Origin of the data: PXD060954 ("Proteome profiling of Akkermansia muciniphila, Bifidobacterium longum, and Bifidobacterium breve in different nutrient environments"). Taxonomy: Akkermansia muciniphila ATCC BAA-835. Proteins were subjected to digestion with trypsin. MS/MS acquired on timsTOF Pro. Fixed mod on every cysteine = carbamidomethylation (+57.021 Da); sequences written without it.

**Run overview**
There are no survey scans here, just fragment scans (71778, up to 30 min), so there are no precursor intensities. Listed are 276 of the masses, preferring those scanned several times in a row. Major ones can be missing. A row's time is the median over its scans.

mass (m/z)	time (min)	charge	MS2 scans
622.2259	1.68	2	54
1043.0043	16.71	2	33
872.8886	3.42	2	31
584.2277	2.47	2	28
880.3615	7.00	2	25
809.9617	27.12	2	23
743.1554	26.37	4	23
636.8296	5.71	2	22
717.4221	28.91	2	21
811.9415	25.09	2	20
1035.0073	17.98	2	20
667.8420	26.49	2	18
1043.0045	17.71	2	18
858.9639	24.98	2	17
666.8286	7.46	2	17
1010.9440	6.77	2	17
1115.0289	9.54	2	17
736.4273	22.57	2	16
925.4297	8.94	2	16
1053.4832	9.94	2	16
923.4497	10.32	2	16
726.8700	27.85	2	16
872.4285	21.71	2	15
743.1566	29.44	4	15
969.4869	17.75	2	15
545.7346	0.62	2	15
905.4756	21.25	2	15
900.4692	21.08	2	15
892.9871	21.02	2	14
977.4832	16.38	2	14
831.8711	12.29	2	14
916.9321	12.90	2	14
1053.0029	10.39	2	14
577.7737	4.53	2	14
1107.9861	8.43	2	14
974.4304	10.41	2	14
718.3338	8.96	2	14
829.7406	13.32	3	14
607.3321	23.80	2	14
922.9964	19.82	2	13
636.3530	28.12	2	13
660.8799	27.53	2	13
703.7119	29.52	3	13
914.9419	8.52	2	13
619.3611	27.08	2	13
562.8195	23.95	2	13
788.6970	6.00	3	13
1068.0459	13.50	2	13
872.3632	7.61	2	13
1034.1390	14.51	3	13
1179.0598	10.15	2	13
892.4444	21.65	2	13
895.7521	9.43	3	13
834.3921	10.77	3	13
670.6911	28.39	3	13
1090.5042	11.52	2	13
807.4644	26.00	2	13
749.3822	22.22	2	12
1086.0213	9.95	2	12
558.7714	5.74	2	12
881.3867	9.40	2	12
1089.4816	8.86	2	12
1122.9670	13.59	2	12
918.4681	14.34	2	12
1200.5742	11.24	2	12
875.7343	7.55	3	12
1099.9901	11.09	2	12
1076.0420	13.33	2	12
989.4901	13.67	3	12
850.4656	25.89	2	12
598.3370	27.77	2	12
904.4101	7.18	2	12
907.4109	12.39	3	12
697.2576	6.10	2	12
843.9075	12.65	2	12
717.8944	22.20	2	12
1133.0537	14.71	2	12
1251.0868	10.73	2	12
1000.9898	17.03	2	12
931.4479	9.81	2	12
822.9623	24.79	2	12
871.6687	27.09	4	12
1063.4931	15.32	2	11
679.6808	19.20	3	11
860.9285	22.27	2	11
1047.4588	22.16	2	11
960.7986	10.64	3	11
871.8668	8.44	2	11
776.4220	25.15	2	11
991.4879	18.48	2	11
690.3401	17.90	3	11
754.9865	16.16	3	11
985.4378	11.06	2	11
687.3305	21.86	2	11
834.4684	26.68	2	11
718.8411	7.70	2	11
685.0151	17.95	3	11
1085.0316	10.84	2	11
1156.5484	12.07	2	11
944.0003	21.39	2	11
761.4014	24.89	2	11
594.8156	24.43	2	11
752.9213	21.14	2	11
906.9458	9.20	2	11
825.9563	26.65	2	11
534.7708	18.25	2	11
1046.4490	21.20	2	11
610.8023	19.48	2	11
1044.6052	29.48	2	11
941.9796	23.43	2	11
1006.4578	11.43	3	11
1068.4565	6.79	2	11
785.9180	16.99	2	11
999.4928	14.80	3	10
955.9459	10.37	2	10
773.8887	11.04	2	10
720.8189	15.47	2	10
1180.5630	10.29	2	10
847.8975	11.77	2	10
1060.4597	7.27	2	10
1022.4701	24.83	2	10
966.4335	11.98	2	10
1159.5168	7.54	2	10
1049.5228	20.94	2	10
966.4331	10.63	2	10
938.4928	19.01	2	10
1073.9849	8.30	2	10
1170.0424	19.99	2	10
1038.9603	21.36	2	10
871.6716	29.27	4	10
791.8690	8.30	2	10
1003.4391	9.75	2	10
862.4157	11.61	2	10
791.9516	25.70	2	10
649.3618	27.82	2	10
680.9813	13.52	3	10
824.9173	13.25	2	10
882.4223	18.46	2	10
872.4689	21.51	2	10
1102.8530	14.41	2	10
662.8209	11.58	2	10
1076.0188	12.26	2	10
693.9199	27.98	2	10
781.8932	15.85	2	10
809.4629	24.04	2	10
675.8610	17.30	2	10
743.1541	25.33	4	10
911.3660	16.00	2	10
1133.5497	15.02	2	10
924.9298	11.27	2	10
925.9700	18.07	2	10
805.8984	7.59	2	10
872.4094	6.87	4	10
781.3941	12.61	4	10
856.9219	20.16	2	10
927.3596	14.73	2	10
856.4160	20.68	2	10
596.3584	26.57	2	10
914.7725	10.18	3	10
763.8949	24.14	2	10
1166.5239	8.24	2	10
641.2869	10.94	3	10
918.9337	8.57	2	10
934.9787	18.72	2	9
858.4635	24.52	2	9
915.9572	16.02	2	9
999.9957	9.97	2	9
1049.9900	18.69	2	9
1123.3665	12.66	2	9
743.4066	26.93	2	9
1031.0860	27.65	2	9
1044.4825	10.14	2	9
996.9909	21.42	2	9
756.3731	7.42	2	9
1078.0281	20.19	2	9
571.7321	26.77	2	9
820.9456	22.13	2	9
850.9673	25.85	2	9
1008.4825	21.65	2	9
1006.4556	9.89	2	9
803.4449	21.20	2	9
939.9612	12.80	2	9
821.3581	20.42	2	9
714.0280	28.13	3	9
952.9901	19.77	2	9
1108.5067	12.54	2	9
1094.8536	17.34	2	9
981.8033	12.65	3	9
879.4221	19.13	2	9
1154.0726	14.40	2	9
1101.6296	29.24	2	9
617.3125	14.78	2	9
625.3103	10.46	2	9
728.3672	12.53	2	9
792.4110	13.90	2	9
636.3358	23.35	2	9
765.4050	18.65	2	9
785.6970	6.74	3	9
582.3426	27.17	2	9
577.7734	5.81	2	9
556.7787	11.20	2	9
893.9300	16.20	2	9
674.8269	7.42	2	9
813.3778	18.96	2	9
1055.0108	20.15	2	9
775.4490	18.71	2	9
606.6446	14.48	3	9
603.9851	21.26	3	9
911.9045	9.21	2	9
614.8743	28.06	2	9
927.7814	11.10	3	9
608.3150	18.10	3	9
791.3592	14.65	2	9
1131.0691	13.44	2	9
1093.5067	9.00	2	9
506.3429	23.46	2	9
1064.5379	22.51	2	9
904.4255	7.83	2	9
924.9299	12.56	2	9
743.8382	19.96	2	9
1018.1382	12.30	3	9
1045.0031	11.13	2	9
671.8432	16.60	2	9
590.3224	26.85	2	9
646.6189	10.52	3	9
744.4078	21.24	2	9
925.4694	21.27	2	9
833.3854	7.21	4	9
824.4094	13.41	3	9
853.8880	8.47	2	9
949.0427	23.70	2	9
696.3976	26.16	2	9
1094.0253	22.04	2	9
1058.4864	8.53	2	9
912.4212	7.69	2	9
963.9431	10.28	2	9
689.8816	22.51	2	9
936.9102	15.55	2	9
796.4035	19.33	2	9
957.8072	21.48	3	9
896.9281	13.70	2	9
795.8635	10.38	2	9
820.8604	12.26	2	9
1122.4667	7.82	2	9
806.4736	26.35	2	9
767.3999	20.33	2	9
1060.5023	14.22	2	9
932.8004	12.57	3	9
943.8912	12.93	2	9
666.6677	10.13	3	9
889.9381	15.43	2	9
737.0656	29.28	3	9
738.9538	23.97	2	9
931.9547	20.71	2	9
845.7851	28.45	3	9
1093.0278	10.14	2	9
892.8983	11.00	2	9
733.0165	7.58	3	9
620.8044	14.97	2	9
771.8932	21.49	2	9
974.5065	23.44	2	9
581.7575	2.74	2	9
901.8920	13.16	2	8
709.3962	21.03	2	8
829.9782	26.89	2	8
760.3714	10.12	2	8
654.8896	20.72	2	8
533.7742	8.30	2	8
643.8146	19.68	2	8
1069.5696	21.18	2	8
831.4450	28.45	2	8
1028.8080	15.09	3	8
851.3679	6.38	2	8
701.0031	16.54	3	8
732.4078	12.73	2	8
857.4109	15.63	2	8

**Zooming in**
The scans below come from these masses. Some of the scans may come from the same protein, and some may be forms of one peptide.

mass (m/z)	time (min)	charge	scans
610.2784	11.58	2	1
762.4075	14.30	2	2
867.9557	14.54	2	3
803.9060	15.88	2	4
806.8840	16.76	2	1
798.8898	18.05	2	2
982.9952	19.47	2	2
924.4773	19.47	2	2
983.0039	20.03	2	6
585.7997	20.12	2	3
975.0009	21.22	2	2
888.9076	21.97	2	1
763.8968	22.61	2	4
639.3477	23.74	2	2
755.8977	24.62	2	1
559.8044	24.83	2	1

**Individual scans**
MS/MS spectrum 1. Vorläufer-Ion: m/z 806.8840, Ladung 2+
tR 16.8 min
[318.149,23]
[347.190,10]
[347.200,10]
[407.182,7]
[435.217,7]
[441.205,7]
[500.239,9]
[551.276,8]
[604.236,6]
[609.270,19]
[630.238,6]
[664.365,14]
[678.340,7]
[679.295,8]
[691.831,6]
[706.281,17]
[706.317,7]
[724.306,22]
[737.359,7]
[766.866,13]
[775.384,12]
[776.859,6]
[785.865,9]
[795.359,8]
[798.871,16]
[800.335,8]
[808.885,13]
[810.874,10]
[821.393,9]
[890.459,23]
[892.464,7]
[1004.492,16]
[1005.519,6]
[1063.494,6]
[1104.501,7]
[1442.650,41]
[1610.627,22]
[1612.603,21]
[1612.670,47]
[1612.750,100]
Fragment annotation: precursor at 1612.750 | y12 at 1442.650 | b3 at 318.149 | y8 at 890.459 | b5 at 609.270 | b6-NH3 at 706.281 | y9 at 1004.492 | y6 at 664.365 | y7-H2O at 775.384 | y3 at 347.190 | y5 at 551.276
Ranked matches:
1. GIM[Oxidation]YQNPELGFAEK - 0.99
Protein: Orotidine-5'-phosphate decarboxylase (Amuc_1223, B2URG3)

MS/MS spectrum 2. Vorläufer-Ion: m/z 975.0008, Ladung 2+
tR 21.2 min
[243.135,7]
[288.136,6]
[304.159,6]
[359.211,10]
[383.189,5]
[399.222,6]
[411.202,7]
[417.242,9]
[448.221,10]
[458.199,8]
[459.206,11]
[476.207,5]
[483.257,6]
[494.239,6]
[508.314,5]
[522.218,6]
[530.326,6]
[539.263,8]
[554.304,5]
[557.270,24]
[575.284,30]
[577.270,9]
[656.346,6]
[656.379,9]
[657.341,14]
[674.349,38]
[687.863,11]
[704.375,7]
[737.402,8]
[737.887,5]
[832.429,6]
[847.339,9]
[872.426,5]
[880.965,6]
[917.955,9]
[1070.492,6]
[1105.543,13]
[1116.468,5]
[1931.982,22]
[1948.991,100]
Fragment annotation: precursor at 1948.991 | b7 at 674.349 | b6 at 575.284 | b6-H2O at 557.270 | y10 at 1105.543 | y13²⁺ at 687.863 | y3 at 417.242 | y14²⁺ at 737.402 | b5-H2O at 458.199 | int(VGM) at 288.136 | b7-H2O at 656.346 | y2 at 304.159 | y17²⁺ at 880.965 | y9-NH3²⁺ at 494.239 | y4 at 530.326
Ranked matches:
1. TSVGMVVGLTNADSSILER - 0.90
Protein: Orotidine-5'-phosphate decarboxylase (Amuc_1223, B2URG3)

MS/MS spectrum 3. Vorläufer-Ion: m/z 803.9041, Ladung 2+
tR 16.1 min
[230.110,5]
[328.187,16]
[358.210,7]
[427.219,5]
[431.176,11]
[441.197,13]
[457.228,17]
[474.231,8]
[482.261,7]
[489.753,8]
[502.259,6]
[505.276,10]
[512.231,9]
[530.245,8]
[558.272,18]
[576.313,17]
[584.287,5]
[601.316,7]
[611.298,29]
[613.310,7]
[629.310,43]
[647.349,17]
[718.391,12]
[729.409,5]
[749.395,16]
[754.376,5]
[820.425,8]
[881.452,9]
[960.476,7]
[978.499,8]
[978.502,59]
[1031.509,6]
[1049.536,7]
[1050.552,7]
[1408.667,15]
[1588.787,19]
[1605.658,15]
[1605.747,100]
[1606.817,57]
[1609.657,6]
Fragment annotation: y9 at 978.502 | precursor at 1606.817 | b6 at 629.310 | b6-H2O at 611.298 | b5 at 558.272 | b4 at 457.228 | y5 at 576.313 | y6 at 647.349 | b3 at 328.187 | y13 at 1408.667 | y7 at 718.391 | int(EETA) at 431.176 | y4 at 505.276 | y8 at 881.452 | int(PYAAA) at 474.231 | y9²⁺ at 489.753 | a6 at 601.316 | y3 at 358.210 | y10 at 1049.536 | b9 at 960.476 | b10 at 1031.509 | y2 at 230.110 | y14²⁺ at 754.376
Ranked matches:
1. VVEETAPYAAAFKPN - 0.99
Protein: Orotidine-5'-phosphate decarboxylase (Amuc_1223, B2URG3)

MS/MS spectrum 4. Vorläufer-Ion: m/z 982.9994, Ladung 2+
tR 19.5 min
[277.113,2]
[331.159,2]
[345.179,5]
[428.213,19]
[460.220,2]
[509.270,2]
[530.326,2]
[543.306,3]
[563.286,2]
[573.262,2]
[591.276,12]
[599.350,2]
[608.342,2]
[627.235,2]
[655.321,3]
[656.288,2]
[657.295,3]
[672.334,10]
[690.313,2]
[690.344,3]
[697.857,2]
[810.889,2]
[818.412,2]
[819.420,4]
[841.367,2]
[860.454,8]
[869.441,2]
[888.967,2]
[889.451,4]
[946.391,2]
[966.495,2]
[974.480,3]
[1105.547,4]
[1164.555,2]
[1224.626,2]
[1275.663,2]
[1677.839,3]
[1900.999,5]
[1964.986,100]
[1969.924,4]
Relative to scan 2, this peptide measures about 16.00 Da heavier. The peaks in common include that scan's y4 and y10. Shifted by that mass, divided by the ion's charge: that scan's b6 to 591.276, b7 to 690.344, y17²⁺ to 888.967.
Fragment annotation: precursor at 1964.986 | b5-CH4SO at 428.213 | b6 at 591.276 | b7-H2O at 672.334 | b9 at 860.454 | b4 at 345.179 | y10 at 1105.547 | y7 at 819.420 | y16 at 1677.839 | b7 at 690.344 | precursor-NH3²⁺ at 974.480 | y17²⁺ at 888.967 | a6 at 563.286 | b6-H2O at 573.262 | y12 at 1275.663 | y4 at 530.326 | y5-H2O at 599.350
Ranked matches:
1. TSVGM[Oxidation]VVGLTNADSSILER - 0.90
Protein: Orotidine-5'-phosphate decarboxylase (Amuc_1223, B2URG3)

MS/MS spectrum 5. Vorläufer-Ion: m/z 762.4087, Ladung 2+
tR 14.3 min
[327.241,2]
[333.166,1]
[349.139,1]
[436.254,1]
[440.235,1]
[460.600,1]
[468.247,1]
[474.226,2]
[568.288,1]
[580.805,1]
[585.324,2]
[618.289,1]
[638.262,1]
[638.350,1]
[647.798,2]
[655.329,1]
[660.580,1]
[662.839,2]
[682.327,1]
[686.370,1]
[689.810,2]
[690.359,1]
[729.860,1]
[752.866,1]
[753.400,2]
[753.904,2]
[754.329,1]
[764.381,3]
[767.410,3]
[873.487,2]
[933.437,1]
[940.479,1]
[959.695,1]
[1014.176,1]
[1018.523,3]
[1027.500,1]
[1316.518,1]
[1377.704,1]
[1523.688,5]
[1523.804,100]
Fragment annotation: precursor at 1523.804 | y7 at 767.410 | b5 at 585.324 | precursor-NH3²⁺ at 753.904 | precursor-H2O²⁺ at 753.400 | b3 at 327.241 | b6 at 686.370 | y4 at 436.254 | b13 at 1377.704 | b5-NH3 at 568.288
Ranked matches:
1. KVVEETAPYAAAFK - 0.75
Protein: Orotidine-5'-phosphate decarboxylase (Amuc_1223, B2URG3), if the peptide is right

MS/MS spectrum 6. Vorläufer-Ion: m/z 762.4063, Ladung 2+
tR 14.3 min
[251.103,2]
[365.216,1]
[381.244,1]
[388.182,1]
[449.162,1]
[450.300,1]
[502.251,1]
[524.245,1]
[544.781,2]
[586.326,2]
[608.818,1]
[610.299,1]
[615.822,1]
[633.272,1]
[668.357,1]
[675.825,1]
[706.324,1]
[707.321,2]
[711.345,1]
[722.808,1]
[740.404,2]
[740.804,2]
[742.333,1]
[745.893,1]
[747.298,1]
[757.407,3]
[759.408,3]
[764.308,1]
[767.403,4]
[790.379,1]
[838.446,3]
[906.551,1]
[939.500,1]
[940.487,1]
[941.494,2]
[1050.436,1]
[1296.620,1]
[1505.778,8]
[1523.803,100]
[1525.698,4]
Fragment annotation: precursor at 1523.803 | y7 at 767.403 | b7 at 757.407 | y8 at 838.446 | b10²⁺ at 544.781 | y9 at 939.500 | y3 at 365.216 | b12²⁺ at 615.822 | b6-H2O at 668.357
Ranked matches:
1. KVVEETAPYAAAFK - 0.85
Protein: Orotidine-5'-phosphate decarboxylase (Amuc_1223, B2URG3)

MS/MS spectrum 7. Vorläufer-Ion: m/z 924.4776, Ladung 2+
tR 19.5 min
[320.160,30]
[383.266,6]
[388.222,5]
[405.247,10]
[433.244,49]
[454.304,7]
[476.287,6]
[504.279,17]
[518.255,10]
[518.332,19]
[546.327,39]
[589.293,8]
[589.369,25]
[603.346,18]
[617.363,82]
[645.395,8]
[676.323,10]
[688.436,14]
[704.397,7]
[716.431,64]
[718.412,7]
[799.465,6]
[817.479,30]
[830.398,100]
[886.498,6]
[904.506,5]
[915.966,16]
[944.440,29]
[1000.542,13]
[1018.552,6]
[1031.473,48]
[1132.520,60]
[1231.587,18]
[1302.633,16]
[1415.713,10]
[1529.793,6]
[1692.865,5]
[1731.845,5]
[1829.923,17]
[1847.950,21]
Fragment annotation: y8 at 830.398 | b6 at 617.363 | b7 at 716.431 | y11 at 1132.520 | b4 at 433.244 | y10 at 1031.473 | b5 at 546.327 | b3 at 320.160 | b8 at 817.479 | y9 at 944.440 | a6 at 589.369 | precursor at 1847.950 | a5 at 518.332 | y12 at 1231.587 | precursor-NH3²⁺ at 915.966 | y13 at 1302.633 | a7 at 688.436 | b10-H2O at 1000.542 | y4 at 518.255 | y14 at 1415.713 | a4 at 405.247 | y6 at 676.323 | y5 at 589.293 | b9-H2O at 886.498 | b8-H2O at 799.465 | b10 at 1018.552 | b9 at 904.506
Ranked matches:
1. GVYLLAVTSNPGSADVER - 0.99
Protein: Orotidine-5'-phosphate decarboxylase (Amuc_1223, B2URG3)

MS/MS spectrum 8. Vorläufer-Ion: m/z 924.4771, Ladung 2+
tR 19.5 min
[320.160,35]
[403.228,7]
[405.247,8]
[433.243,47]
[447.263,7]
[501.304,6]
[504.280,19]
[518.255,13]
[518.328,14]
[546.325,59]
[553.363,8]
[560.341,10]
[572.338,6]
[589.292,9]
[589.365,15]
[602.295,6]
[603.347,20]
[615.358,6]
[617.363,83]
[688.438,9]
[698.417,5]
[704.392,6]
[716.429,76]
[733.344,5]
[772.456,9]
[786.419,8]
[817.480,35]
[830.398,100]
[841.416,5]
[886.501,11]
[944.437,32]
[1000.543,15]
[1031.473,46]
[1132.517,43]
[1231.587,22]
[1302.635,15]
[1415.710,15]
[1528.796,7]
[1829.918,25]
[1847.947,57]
The same precursor as scan 7 and at about the same time. Recurring here: that scan's y5, y8, y9, y10, y11, y12, y13 and y14.
Fragment annotation: y8 at 830.398 | b6 at 617.363 | b7 at 716.429 | b5 at 546.325 | precursor at 1847.947 | b4 at 433.243 | y10 at 1031.473 | y11 at 1132.517 | b3 at 320.160 | b8 at 817.480 | y9 at 944.437 | y12 at 1231.587 | y13 at 1302.635 | b10-H2O at 1000.543 | a6 at 589.365 | y14 at 1415.710 | a5 at 518.328 | y4 at 518.255 | b9-H2O at 886.501 | a7 at 688.438 | y5 at 589.292 | a4 at 405.247 | y3 at 403.228 | y15 at 1528.796 | b7-H2O at 698.417 | y7 at 733.344
Ranked matches:
1. GVYLLAVTSNPGSADVER - 0.99
Protein: Orotidine-5'-phosphate decarboxylase (Amuc_1223, B2URG3)

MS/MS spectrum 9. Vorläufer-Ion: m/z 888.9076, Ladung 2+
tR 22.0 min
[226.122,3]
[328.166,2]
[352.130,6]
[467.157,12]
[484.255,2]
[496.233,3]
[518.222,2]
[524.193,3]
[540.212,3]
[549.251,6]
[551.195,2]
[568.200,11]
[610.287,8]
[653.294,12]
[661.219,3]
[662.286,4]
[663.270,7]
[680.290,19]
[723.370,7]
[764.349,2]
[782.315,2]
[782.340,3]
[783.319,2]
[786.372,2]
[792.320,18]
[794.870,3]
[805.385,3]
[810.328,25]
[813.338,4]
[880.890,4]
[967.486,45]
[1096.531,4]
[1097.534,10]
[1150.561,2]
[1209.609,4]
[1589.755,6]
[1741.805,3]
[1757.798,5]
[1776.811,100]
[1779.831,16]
Fragment annotation: precursor at 1776.811 | y8 at 967.486 | b7 at 810.328 | b7-H2O at 792.320 | b4 at 467.157 | b5 at 568.200 | y5 at 610.287 | y6 at 723.370 | b6-H2O at 663.270 | b3 at 352.130 | y9 at 1096.531 | y10 at 1209.609 | a5 at 540.212 | a7 at 782.340 | y4 at 496.233 | y13²⁺ at 794.870 | y8²⁺ at 484.255 | y13-NH3²⁺ at 786.372
Ranked matches:
1. MGYDTLEPFLNYEGK - 0.99
Protein: Orotidine-5'-phosphate decarboxylase (Amuc_1223, B2URG3)

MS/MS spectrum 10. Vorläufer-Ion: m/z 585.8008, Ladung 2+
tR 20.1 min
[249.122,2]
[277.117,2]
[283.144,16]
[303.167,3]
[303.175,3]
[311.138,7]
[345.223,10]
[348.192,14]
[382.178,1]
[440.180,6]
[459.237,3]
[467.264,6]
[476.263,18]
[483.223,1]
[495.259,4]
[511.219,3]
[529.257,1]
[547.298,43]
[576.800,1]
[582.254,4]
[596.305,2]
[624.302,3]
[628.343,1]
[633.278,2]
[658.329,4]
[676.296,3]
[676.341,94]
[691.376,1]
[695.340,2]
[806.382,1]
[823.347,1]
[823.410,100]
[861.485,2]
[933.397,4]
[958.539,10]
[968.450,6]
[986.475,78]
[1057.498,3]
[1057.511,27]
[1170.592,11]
Fragment annotation: y7 at 823.410 | y6 at 676.341 | y8 at 986.475 | y5 at 547.298 | y9 at 1057.511 | y4 at 476.263 | int(YF-CO) at 283.144 | b3 at 348.192 | precursor at 1170.592 | y3 at 345.223 | int(YF) at 311.138 | int(YFE) at 440.180 | a4 at 467.264 | y6-H2O at 658.329 | b4 at 495.259 | b5 at 624.302 | int(AYFE) at 511.219 | y4-NH3 at 459.237 | int(FE) at 277.117 | b6 at 695.340 | int(FE-CO) at 249.122 | a5 at 596.305 | y7-NH3 at 806.382 | int(AYF) at 382.178 | y9²⁺ at 529.257 | precursor-H2O²⁺ at 576.800
Ranked matches:
1. IAYFEAMGLR - 0.99
Protein: Orotidine-5'-phosphate decarboxylase (Amuc_1223, B2URG3)

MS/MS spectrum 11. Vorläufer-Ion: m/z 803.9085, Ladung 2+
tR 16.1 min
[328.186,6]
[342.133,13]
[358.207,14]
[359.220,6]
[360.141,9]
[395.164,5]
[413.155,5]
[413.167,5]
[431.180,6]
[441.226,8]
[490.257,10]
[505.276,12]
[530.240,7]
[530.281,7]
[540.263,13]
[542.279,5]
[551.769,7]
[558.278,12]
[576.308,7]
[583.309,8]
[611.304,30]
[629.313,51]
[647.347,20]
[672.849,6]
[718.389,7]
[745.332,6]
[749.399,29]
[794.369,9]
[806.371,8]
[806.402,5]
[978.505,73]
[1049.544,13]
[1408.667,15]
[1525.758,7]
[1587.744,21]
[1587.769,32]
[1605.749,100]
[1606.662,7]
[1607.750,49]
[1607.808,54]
The same precursor as scan 3 and at about the same time. Shared peaks include scan 3's y3, y4, y5, y6, y7, y9, y10 and y13.
Fragment annotation: y9 at 978.505 | b6 at 629.313 | b6-H2O at 611.304 | y6 at 647.347 | y13 at 1408.667 | y3 at 358.207 | y10 at 1049.544 | b5-H2O at 540.263 | y4 at 505.276 | b5 at 558.278 | int(EET) at 360.141 | y8²⁺ at 441.226 | y5 at 576.308 | a5 at 530.281 | y7 at 718.389 | b3 at 328.186
Ranked matches:
1. VVEETAPYAAAFKPN - 0.99
Protein: Orotidine-5'-phosphate decarboxylase (Amuc_1223, B2URG3)

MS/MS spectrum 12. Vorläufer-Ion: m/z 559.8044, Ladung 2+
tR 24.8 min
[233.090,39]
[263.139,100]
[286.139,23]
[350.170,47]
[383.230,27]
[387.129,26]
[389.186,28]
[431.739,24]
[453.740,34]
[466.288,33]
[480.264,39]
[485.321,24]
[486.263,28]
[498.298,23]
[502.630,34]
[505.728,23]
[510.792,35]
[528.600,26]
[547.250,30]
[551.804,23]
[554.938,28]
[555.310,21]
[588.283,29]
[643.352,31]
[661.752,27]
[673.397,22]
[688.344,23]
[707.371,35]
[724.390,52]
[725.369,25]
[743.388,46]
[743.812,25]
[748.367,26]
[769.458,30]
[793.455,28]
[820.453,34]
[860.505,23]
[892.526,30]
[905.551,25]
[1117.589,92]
Fragment annotation: y2 at 263.139 | y3 at 350.170 | b8 at 769.458 | b6 at 555.310
Ranked matches:
1. LGVDAVTLSPF - 0.60
Protein: Orotidine-5'-phosphate decarboxylase (Amuc_1223, B2URG3), if the peptide is right

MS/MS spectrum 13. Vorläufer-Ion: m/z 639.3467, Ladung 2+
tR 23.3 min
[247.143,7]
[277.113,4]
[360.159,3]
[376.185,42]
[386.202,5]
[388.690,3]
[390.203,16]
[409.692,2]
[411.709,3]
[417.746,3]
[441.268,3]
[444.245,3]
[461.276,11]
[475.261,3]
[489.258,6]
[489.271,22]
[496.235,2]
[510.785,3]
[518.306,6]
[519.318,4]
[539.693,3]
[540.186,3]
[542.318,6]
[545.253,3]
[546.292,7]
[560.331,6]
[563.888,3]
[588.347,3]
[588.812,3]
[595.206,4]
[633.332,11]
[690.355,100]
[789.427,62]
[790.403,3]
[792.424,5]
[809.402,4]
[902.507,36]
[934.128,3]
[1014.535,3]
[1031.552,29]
Fragment annotation: y6 at 690.355 | y7 at 789.427 | b3 at 376.185 | y8 at 902.507 | y9 at 1031.552 | b4 at 489.271 | int(FEL) at 390.203 | a4 at 461.276 | y5 at 633.332 | b2 at 247.143 | y4 at 518.306 | y9-NH3 at 1014.535 | b5 at 588.347
Ranked matches:
1. VFELVGDMVLR - 0.99
Protein: Orotidine-5'-phosphate decarboxylase (Amuc_1223, B2URG3)

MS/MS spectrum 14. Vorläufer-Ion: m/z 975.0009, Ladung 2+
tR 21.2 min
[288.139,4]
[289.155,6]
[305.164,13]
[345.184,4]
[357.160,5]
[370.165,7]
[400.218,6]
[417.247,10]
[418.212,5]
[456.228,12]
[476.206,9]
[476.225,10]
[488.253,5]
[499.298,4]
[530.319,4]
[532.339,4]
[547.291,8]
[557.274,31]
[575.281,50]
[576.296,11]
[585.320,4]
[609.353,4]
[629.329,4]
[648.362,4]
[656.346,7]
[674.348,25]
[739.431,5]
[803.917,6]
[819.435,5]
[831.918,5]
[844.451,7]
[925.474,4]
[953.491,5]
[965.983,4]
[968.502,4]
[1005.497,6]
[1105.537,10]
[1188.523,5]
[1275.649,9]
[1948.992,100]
The same precursor as scan 2 and at about the same time. Recurring here: scan 2's b6, b7, y3 and y10.
Fragment annotation: precursor at 1948.992 | b6 at 575.281 | b6-H2O at 557.274 | b7 at 674.348 | y10 at 1105.537 | y3 at 417.247 | b5 at 476.225 | y12 at 1275.649 | a6 at 547.291 | b9 at 844.451 | b7-H2O at 656.346 | y3-NH3 at 400.218 | y7 at 819.435 | b4 at 345.184 | int(VGM) at 288.139 | y12-H2O²⁺ at 629.329 | precursor-H2O²⁺ at 965.983
Ranked matches:
1. TSVGMVVGLTNADSSILER - 0.90
Protein: Orotidine-5'-phosphate decarboxylase (Amuc_1223, B2URG3)

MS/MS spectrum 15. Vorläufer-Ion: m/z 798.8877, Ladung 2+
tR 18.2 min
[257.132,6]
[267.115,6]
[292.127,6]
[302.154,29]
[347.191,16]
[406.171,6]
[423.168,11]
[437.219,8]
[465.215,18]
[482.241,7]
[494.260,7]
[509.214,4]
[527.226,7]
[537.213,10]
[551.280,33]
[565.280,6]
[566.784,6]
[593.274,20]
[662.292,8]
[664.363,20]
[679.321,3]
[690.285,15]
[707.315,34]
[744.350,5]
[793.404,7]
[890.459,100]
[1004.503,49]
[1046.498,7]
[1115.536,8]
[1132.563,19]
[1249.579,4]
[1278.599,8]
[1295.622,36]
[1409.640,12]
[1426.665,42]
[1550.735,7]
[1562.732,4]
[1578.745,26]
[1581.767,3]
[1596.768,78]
Relative to scan 1, the neutral mass is about 15.99 Da lighter. The peaks in common include scan 1's y3, y5, y6, y8 and y9. Moved by the same mass: scan 1's b3 to 302.154, b5 to 593.274, y12 to 1426.665.
Fragment annotation: y8 at 890.459 | precursor at 1596.768 | y9 at 1004.503 | y12 at 1426.665 | y11 at 1295.622 | b6 at 707.315 | y5 at 551.280 | b3 at 302.154 | y6 at 664.363 | b5 at 593.274 | y10 at 1132.563 | b4 at 465.215 | y3 at 347.191 | b6-NH3 at 690.285 | y12-NH3 at 1409.640 | int(MYQ) at 423.168 | int(MYQN) at 537.213 | y11-NH3 at 1278.599 | y8-NH3²⁺ at 437.219 | y10-NH3 at 1115.536 | y4 at 494.260 | b9 at 1046.498 | y7 at 793.404 | y10²⁺ at 566.784 | a5 at 565.280 | int(YQN) at 406.171 | int(YQ) at 292.127 | a6 at 679.321
Ranked matches:
1. GIMYQNPELGFAEK - 0.99
Protein: Orotidine-5'-phosphate decarboxylase (Amuc_1223, B2URG3)

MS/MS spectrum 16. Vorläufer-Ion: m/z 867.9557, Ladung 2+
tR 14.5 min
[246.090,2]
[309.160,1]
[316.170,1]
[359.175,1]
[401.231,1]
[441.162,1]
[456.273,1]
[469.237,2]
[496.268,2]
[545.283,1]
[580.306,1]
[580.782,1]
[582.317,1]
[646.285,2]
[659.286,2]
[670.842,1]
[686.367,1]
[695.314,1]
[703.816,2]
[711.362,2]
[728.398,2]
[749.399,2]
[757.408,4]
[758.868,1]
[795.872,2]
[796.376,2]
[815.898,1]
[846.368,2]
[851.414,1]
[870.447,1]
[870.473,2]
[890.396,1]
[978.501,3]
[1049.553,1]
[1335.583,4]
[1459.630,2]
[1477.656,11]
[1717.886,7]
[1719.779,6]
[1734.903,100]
Against scan 11, this peptide measures about 128.09 Da heavier. The peaks in common include that scan's y9 and y10. Moved by the same mass: scan 11's b3 to 456.273 (b4 here), b5 to 686.367 (b6 here), b6 to 757.408 (b7 here).
Fragment annotation: precursor at 1734.903 | b7 at 757.408 | y9 at 978.501 | b6 at 686.367 | b11²⁺ at 580.306 | b4 at 456.273 | y10 at 1049.553
Ranked matches:
1. KVVEETAPYAAAFKPN - 0.55
Protein: Orotidine-5'-phosphate decarboxylase (Amuc_1223, B2URG3), if the peptide is right

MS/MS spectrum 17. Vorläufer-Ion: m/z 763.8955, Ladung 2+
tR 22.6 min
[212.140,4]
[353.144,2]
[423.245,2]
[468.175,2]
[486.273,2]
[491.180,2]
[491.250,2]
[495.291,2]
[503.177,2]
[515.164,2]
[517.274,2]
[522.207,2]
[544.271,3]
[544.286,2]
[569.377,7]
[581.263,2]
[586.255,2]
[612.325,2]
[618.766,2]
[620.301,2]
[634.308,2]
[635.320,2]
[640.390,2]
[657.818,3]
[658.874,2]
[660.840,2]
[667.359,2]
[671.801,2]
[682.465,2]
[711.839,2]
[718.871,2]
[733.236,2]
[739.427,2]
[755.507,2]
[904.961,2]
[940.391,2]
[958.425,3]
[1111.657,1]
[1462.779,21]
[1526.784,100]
Fragment annotation: precursor at 1526.784 | y5 at 569.377 | b9 at 958.425 | b9-H2O at 940.391 | b4-CH4SO at 353.144 | y6 at 682.465 | b5-CH4SO at 468.175
Ranked matches:
1. PGM[Oxidation]DDLEAIPALLR - 0.35
2. P[Oxidation]GMDDLEAIPALLR - 0.10
Protein: Orotidine-5'-phosphate decarboxylase (Amuc_1223, B2URG3), if the peptide is right

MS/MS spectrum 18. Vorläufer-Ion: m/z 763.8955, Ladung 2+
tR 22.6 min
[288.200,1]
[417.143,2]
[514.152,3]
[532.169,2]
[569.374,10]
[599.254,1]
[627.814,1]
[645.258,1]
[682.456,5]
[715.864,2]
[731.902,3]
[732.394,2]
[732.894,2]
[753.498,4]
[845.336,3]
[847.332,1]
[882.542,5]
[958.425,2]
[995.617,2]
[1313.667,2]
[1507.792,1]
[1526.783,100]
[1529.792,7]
Fragment annotation: precursor at 1526.783 | y5 at 569.374 | y8 at 882.542 | y6 at 682.456 | y7 at 753.498 | b5-H2O at 514.152 | precursor-CH4SO²⁺ at 731.902 | b8 at 845.336 | b5 at 532.169 | b9 at 958.425 | b4 at 417.143 | y9 at 995.617 | b6 at 645.258 | y2 at 288.200
Ranked matches:
1. PGM[Oxidation]DDLEAIPALLR - 0.65
2. P[Oxidation]GMDDLEAIPALLR - 0.35
Protein: Orotidine-5'-phosphate decarboxylase (Amuc_1223, B2URG3)

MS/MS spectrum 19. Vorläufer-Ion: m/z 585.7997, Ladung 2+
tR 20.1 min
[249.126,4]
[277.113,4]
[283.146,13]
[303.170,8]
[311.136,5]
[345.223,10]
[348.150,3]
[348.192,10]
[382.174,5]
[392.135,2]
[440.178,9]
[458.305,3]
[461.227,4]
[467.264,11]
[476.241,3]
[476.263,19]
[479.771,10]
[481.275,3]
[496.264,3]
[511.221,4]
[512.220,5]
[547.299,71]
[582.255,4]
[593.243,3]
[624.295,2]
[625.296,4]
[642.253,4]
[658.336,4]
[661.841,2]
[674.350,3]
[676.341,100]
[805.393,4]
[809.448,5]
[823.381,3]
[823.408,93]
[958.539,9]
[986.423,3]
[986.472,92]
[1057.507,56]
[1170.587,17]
Same precursor as scan 10 and at about the same time. The peaks in common include that scan's b5, y3, y4, y5, y6, y7, y8 and y9.
Fragment annotation: y6 at 676.341 | y7 at 823.408 | y8 at 986.472 | y5 at 547.299 | y9 at 1057.507 | y4 at 476.263 | precursor at 1170.587 | y3 at 345.223 | b3 at 348.192 | int(YFE) at 440.178 | int(AYF) at 382.174 | int(YF) at 311.136 | y7-H2O at 805.393 | y6-H2O at 658.336 | b5 at 624.295
Ranked matches:
1. IAYFEAMGLR - 0.99
Protein: Orotidine-5'-phosphate decarboxylase (Amuc_1223, B2URG3)

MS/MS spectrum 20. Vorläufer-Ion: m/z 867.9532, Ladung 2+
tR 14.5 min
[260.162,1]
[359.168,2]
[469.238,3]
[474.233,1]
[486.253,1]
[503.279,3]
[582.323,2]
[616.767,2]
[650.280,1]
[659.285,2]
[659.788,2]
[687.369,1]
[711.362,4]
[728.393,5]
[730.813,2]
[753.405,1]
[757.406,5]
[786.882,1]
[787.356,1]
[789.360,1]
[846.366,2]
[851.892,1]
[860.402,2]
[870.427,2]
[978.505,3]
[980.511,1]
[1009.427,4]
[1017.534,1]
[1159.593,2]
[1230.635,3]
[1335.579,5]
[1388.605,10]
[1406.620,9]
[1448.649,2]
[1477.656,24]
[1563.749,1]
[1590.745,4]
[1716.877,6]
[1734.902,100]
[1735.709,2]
Compared with scan 3, the neutral mass is about 128.10 Da heavier. The peaks in common include scan 3's y9. Shifted by that mass: scan 3's b6 to 757.406 (b7 here), b10 to 1159.593 (b11 here).
Fragment annotation: precursor at 1734.902 | b7 at 757.406 | b12 at 1230.635 | y9 at 978.505 | b11 at 1159.593 | b14²⁺ at 753.405 | b9 at 1017.534
Ranked matches:
1. KVVEETAPYAAAFKPN - 0.75
Protein: Orotidine-5'-phosphate decarboxylase (Amuc_1223, B2URG3), if the peptide is right

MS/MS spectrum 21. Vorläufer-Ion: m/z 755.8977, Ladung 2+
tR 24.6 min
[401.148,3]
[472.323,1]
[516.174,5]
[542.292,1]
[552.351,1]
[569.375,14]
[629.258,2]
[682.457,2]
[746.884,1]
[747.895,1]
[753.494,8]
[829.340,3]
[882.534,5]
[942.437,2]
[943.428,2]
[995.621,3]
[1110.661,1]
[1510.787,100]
Fragment annotation: precursor at 1510.787 | y5 at 569.375 | y7 at 753.494 | y8 at 882.534 | b5 at 516.174 | b4 at 401.148 | y9 at 995.621 | b8 at 829.340 | y6 at 682.457 | b6 at 629.258 | y4 at 472.323 | y10 at 1110.661 | y5-NH3 at 552.351 | precursor-H2O²⁺ at 746.884
Ranked matches:
1. PGMDDLEAIPALLR - 0.99
Protein: Orotidine-5'-phosphate decarboxylase (Amuc_1223, B2URG3)

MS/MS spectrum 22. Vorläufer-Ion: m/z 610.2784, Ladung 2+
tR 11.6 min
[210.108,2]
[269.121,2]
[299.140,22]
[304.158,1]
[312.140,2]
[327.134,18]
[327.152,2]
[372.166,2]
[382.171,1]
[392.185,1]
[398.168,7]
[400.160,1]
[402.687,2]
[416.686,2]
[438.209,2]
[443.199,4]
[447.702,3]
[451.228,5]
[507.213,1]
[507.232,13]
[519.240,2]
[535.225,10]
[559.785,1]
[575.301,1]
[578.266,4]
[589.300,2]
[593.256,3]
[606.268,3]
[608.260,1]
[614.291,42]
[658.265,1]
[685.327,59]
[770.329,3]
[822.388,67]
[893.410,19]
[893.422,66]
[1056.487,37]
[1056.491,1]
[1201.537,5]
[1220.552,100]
Fragment annotation: y6 at 822.388 | y7 at 893.422 | y5 at 685.327 | y4 at 614.291 | a2 at 299.140 | b2 at 327.134 | a4 at 507.232 | b4 at 535.225 | b3 at 398.168 | y3 at 451.228 | a5 at 578.266 | int(YAHA) at 443.199 | b5 at 606.268 | int(YAH) at 372.166 | y7-H2O²⁺ at 438.209 | y6-H2O²⁺ at 402.687 | y2 at 304.158 | y8 at 1056.491
Ranked matches:
1. YYAHAYFER - 0.99
Protein: Orotidine-5'-phosphate decarboxylase (Amuc_1223, B2URG3)

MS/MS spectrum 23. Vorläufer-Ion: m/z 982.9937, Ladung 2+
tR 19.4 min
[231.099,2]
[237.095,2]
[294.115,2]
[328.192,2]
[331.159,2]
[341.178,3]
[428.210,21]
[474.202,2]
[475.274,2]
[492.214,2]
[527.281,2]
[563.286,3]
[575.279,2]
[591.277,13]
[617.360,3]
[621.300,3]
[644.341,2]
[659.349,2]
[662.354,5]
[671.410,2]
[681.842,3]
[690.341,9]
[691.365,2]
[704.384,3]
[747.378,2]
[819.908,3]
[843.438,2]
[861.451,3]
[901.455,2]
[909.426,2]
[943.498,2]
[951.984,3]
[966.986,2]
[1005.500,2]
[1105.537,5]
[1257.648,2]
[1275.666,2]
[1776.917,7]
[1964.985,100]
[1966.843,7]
Same precursor as scan 4 and at about the same time. Recurring here: scan 4's b6, b7, y10 and y12.
Fragment annotation: precursor at 1964.985 | b5-CH4SO at 428.210 | b6 at 591.277 | b7 at 690.341 | y17 at 1776.917 | y10 at 1105.537 | a7 at 662.354 | y5 at 617.360 | y6 at 704.384 | a6 at 563.286 | y12 at 1275.666 | b8 at 747.378 | b5 at 492.214 | b6-CH4SO at 527.281 | b5-H2O at 474.202 | b10-H2O at 943.498 | y12-H2O at 1257.648
Ranked matches:
1. TSVGM[Oxidation]VVGLTNADSSILER - 0.90
Protein: Orotidine-5'-phosphate decarboxylase (Amuc_1223, B2URG3)

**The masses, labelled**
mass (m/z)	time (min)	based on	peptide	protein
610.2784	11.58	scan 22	YYAHAYFER	Orotidine-5'-phosphate decarboxylase (B2URG3)
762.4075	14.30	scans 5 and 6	KVVEETAPYAAAFK	Orotidine-5'-phosphate decarboxylase (B2URG3)
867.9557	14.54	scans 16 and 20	KVVEETAPYAAAFKPN (uncertain)	Orotidine-5'-phosphate decarboxylase (B2URG3), if the peptide is right
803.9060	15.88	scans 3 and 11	VVEETAPYAAAFKPN	Orotidine-5'-phosphate decarboxylase (B2URG3)
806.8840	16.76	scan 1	GIM[Oxidation]YQNPELGFAEK	Orotidine-5'-phosphate decarboxylase (B2URG3)
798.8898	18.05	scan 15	GIMYQNPELGFAEK	Orotidine-5'-phosphate decarboxylase (B2URG3)
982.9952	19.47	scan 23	TSVGM[Oxidation]VVGLTNADSSILER	Orotidine-5'-phosphate decarboxylase (B2URG3)
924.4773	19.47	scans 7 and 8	GVYLLAVTSNPGSADVER	Orotidine-5'-phosphate decarboxylase (B2URG3)
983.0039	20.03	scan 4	TSVGM[Oxidation]VVGLTNADSSILER	Orotidine-5'-phosphate decarboxylase (B2URG3)
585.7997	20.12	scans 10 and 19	IAYFEAMGLR	Orotidine-5'-phosphate decarboxylase (B2URG3)
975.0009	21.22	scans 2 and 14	TSVGMVVGLTNADSSILER	Orotidine-5'-phosphate decarboxylase (B2URG3)
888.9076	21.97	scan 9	MGYDTLEPFLNYEGK	Orotidine-5'-phosphate decarboxylase (B2URG3)
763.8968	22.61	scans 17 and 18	PGM[Oxidation]DDLEAIPALLR (site uncertain)	Orotidine-5'-phosphate decarboxylase (B2URG3)
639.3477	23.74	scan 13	VFELVGDMVLR	Orotidine-5'-phosphate decarboxylase (B2URG3)
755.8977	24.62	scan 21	PGMDDLEAIPALLR	Orotidine-5'-phosphate decarboxylase (B2URG3)
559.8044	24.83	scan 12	LGVDAVTLSPF (uncertain)	Orotidine-5'-phosphate decarboxylase (B2URG3), if the peptide is right

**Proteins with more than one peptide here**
- Scans 1, 2, 3, 4, 6, 7, 8, 9, 10, 11, 13, 14, 15, 18, 19, 21, 22 and 23: 10 peptides of Orotidine-5'-phosphate decarboxylase (Amuc_1223, B2URG3). These scans cover residues 31-70, 103-111, 123-155, 164-174, 182-200 and 237-250 of its 264 residues. Scans 5, 12, 16, 17 and 20 may belong here too.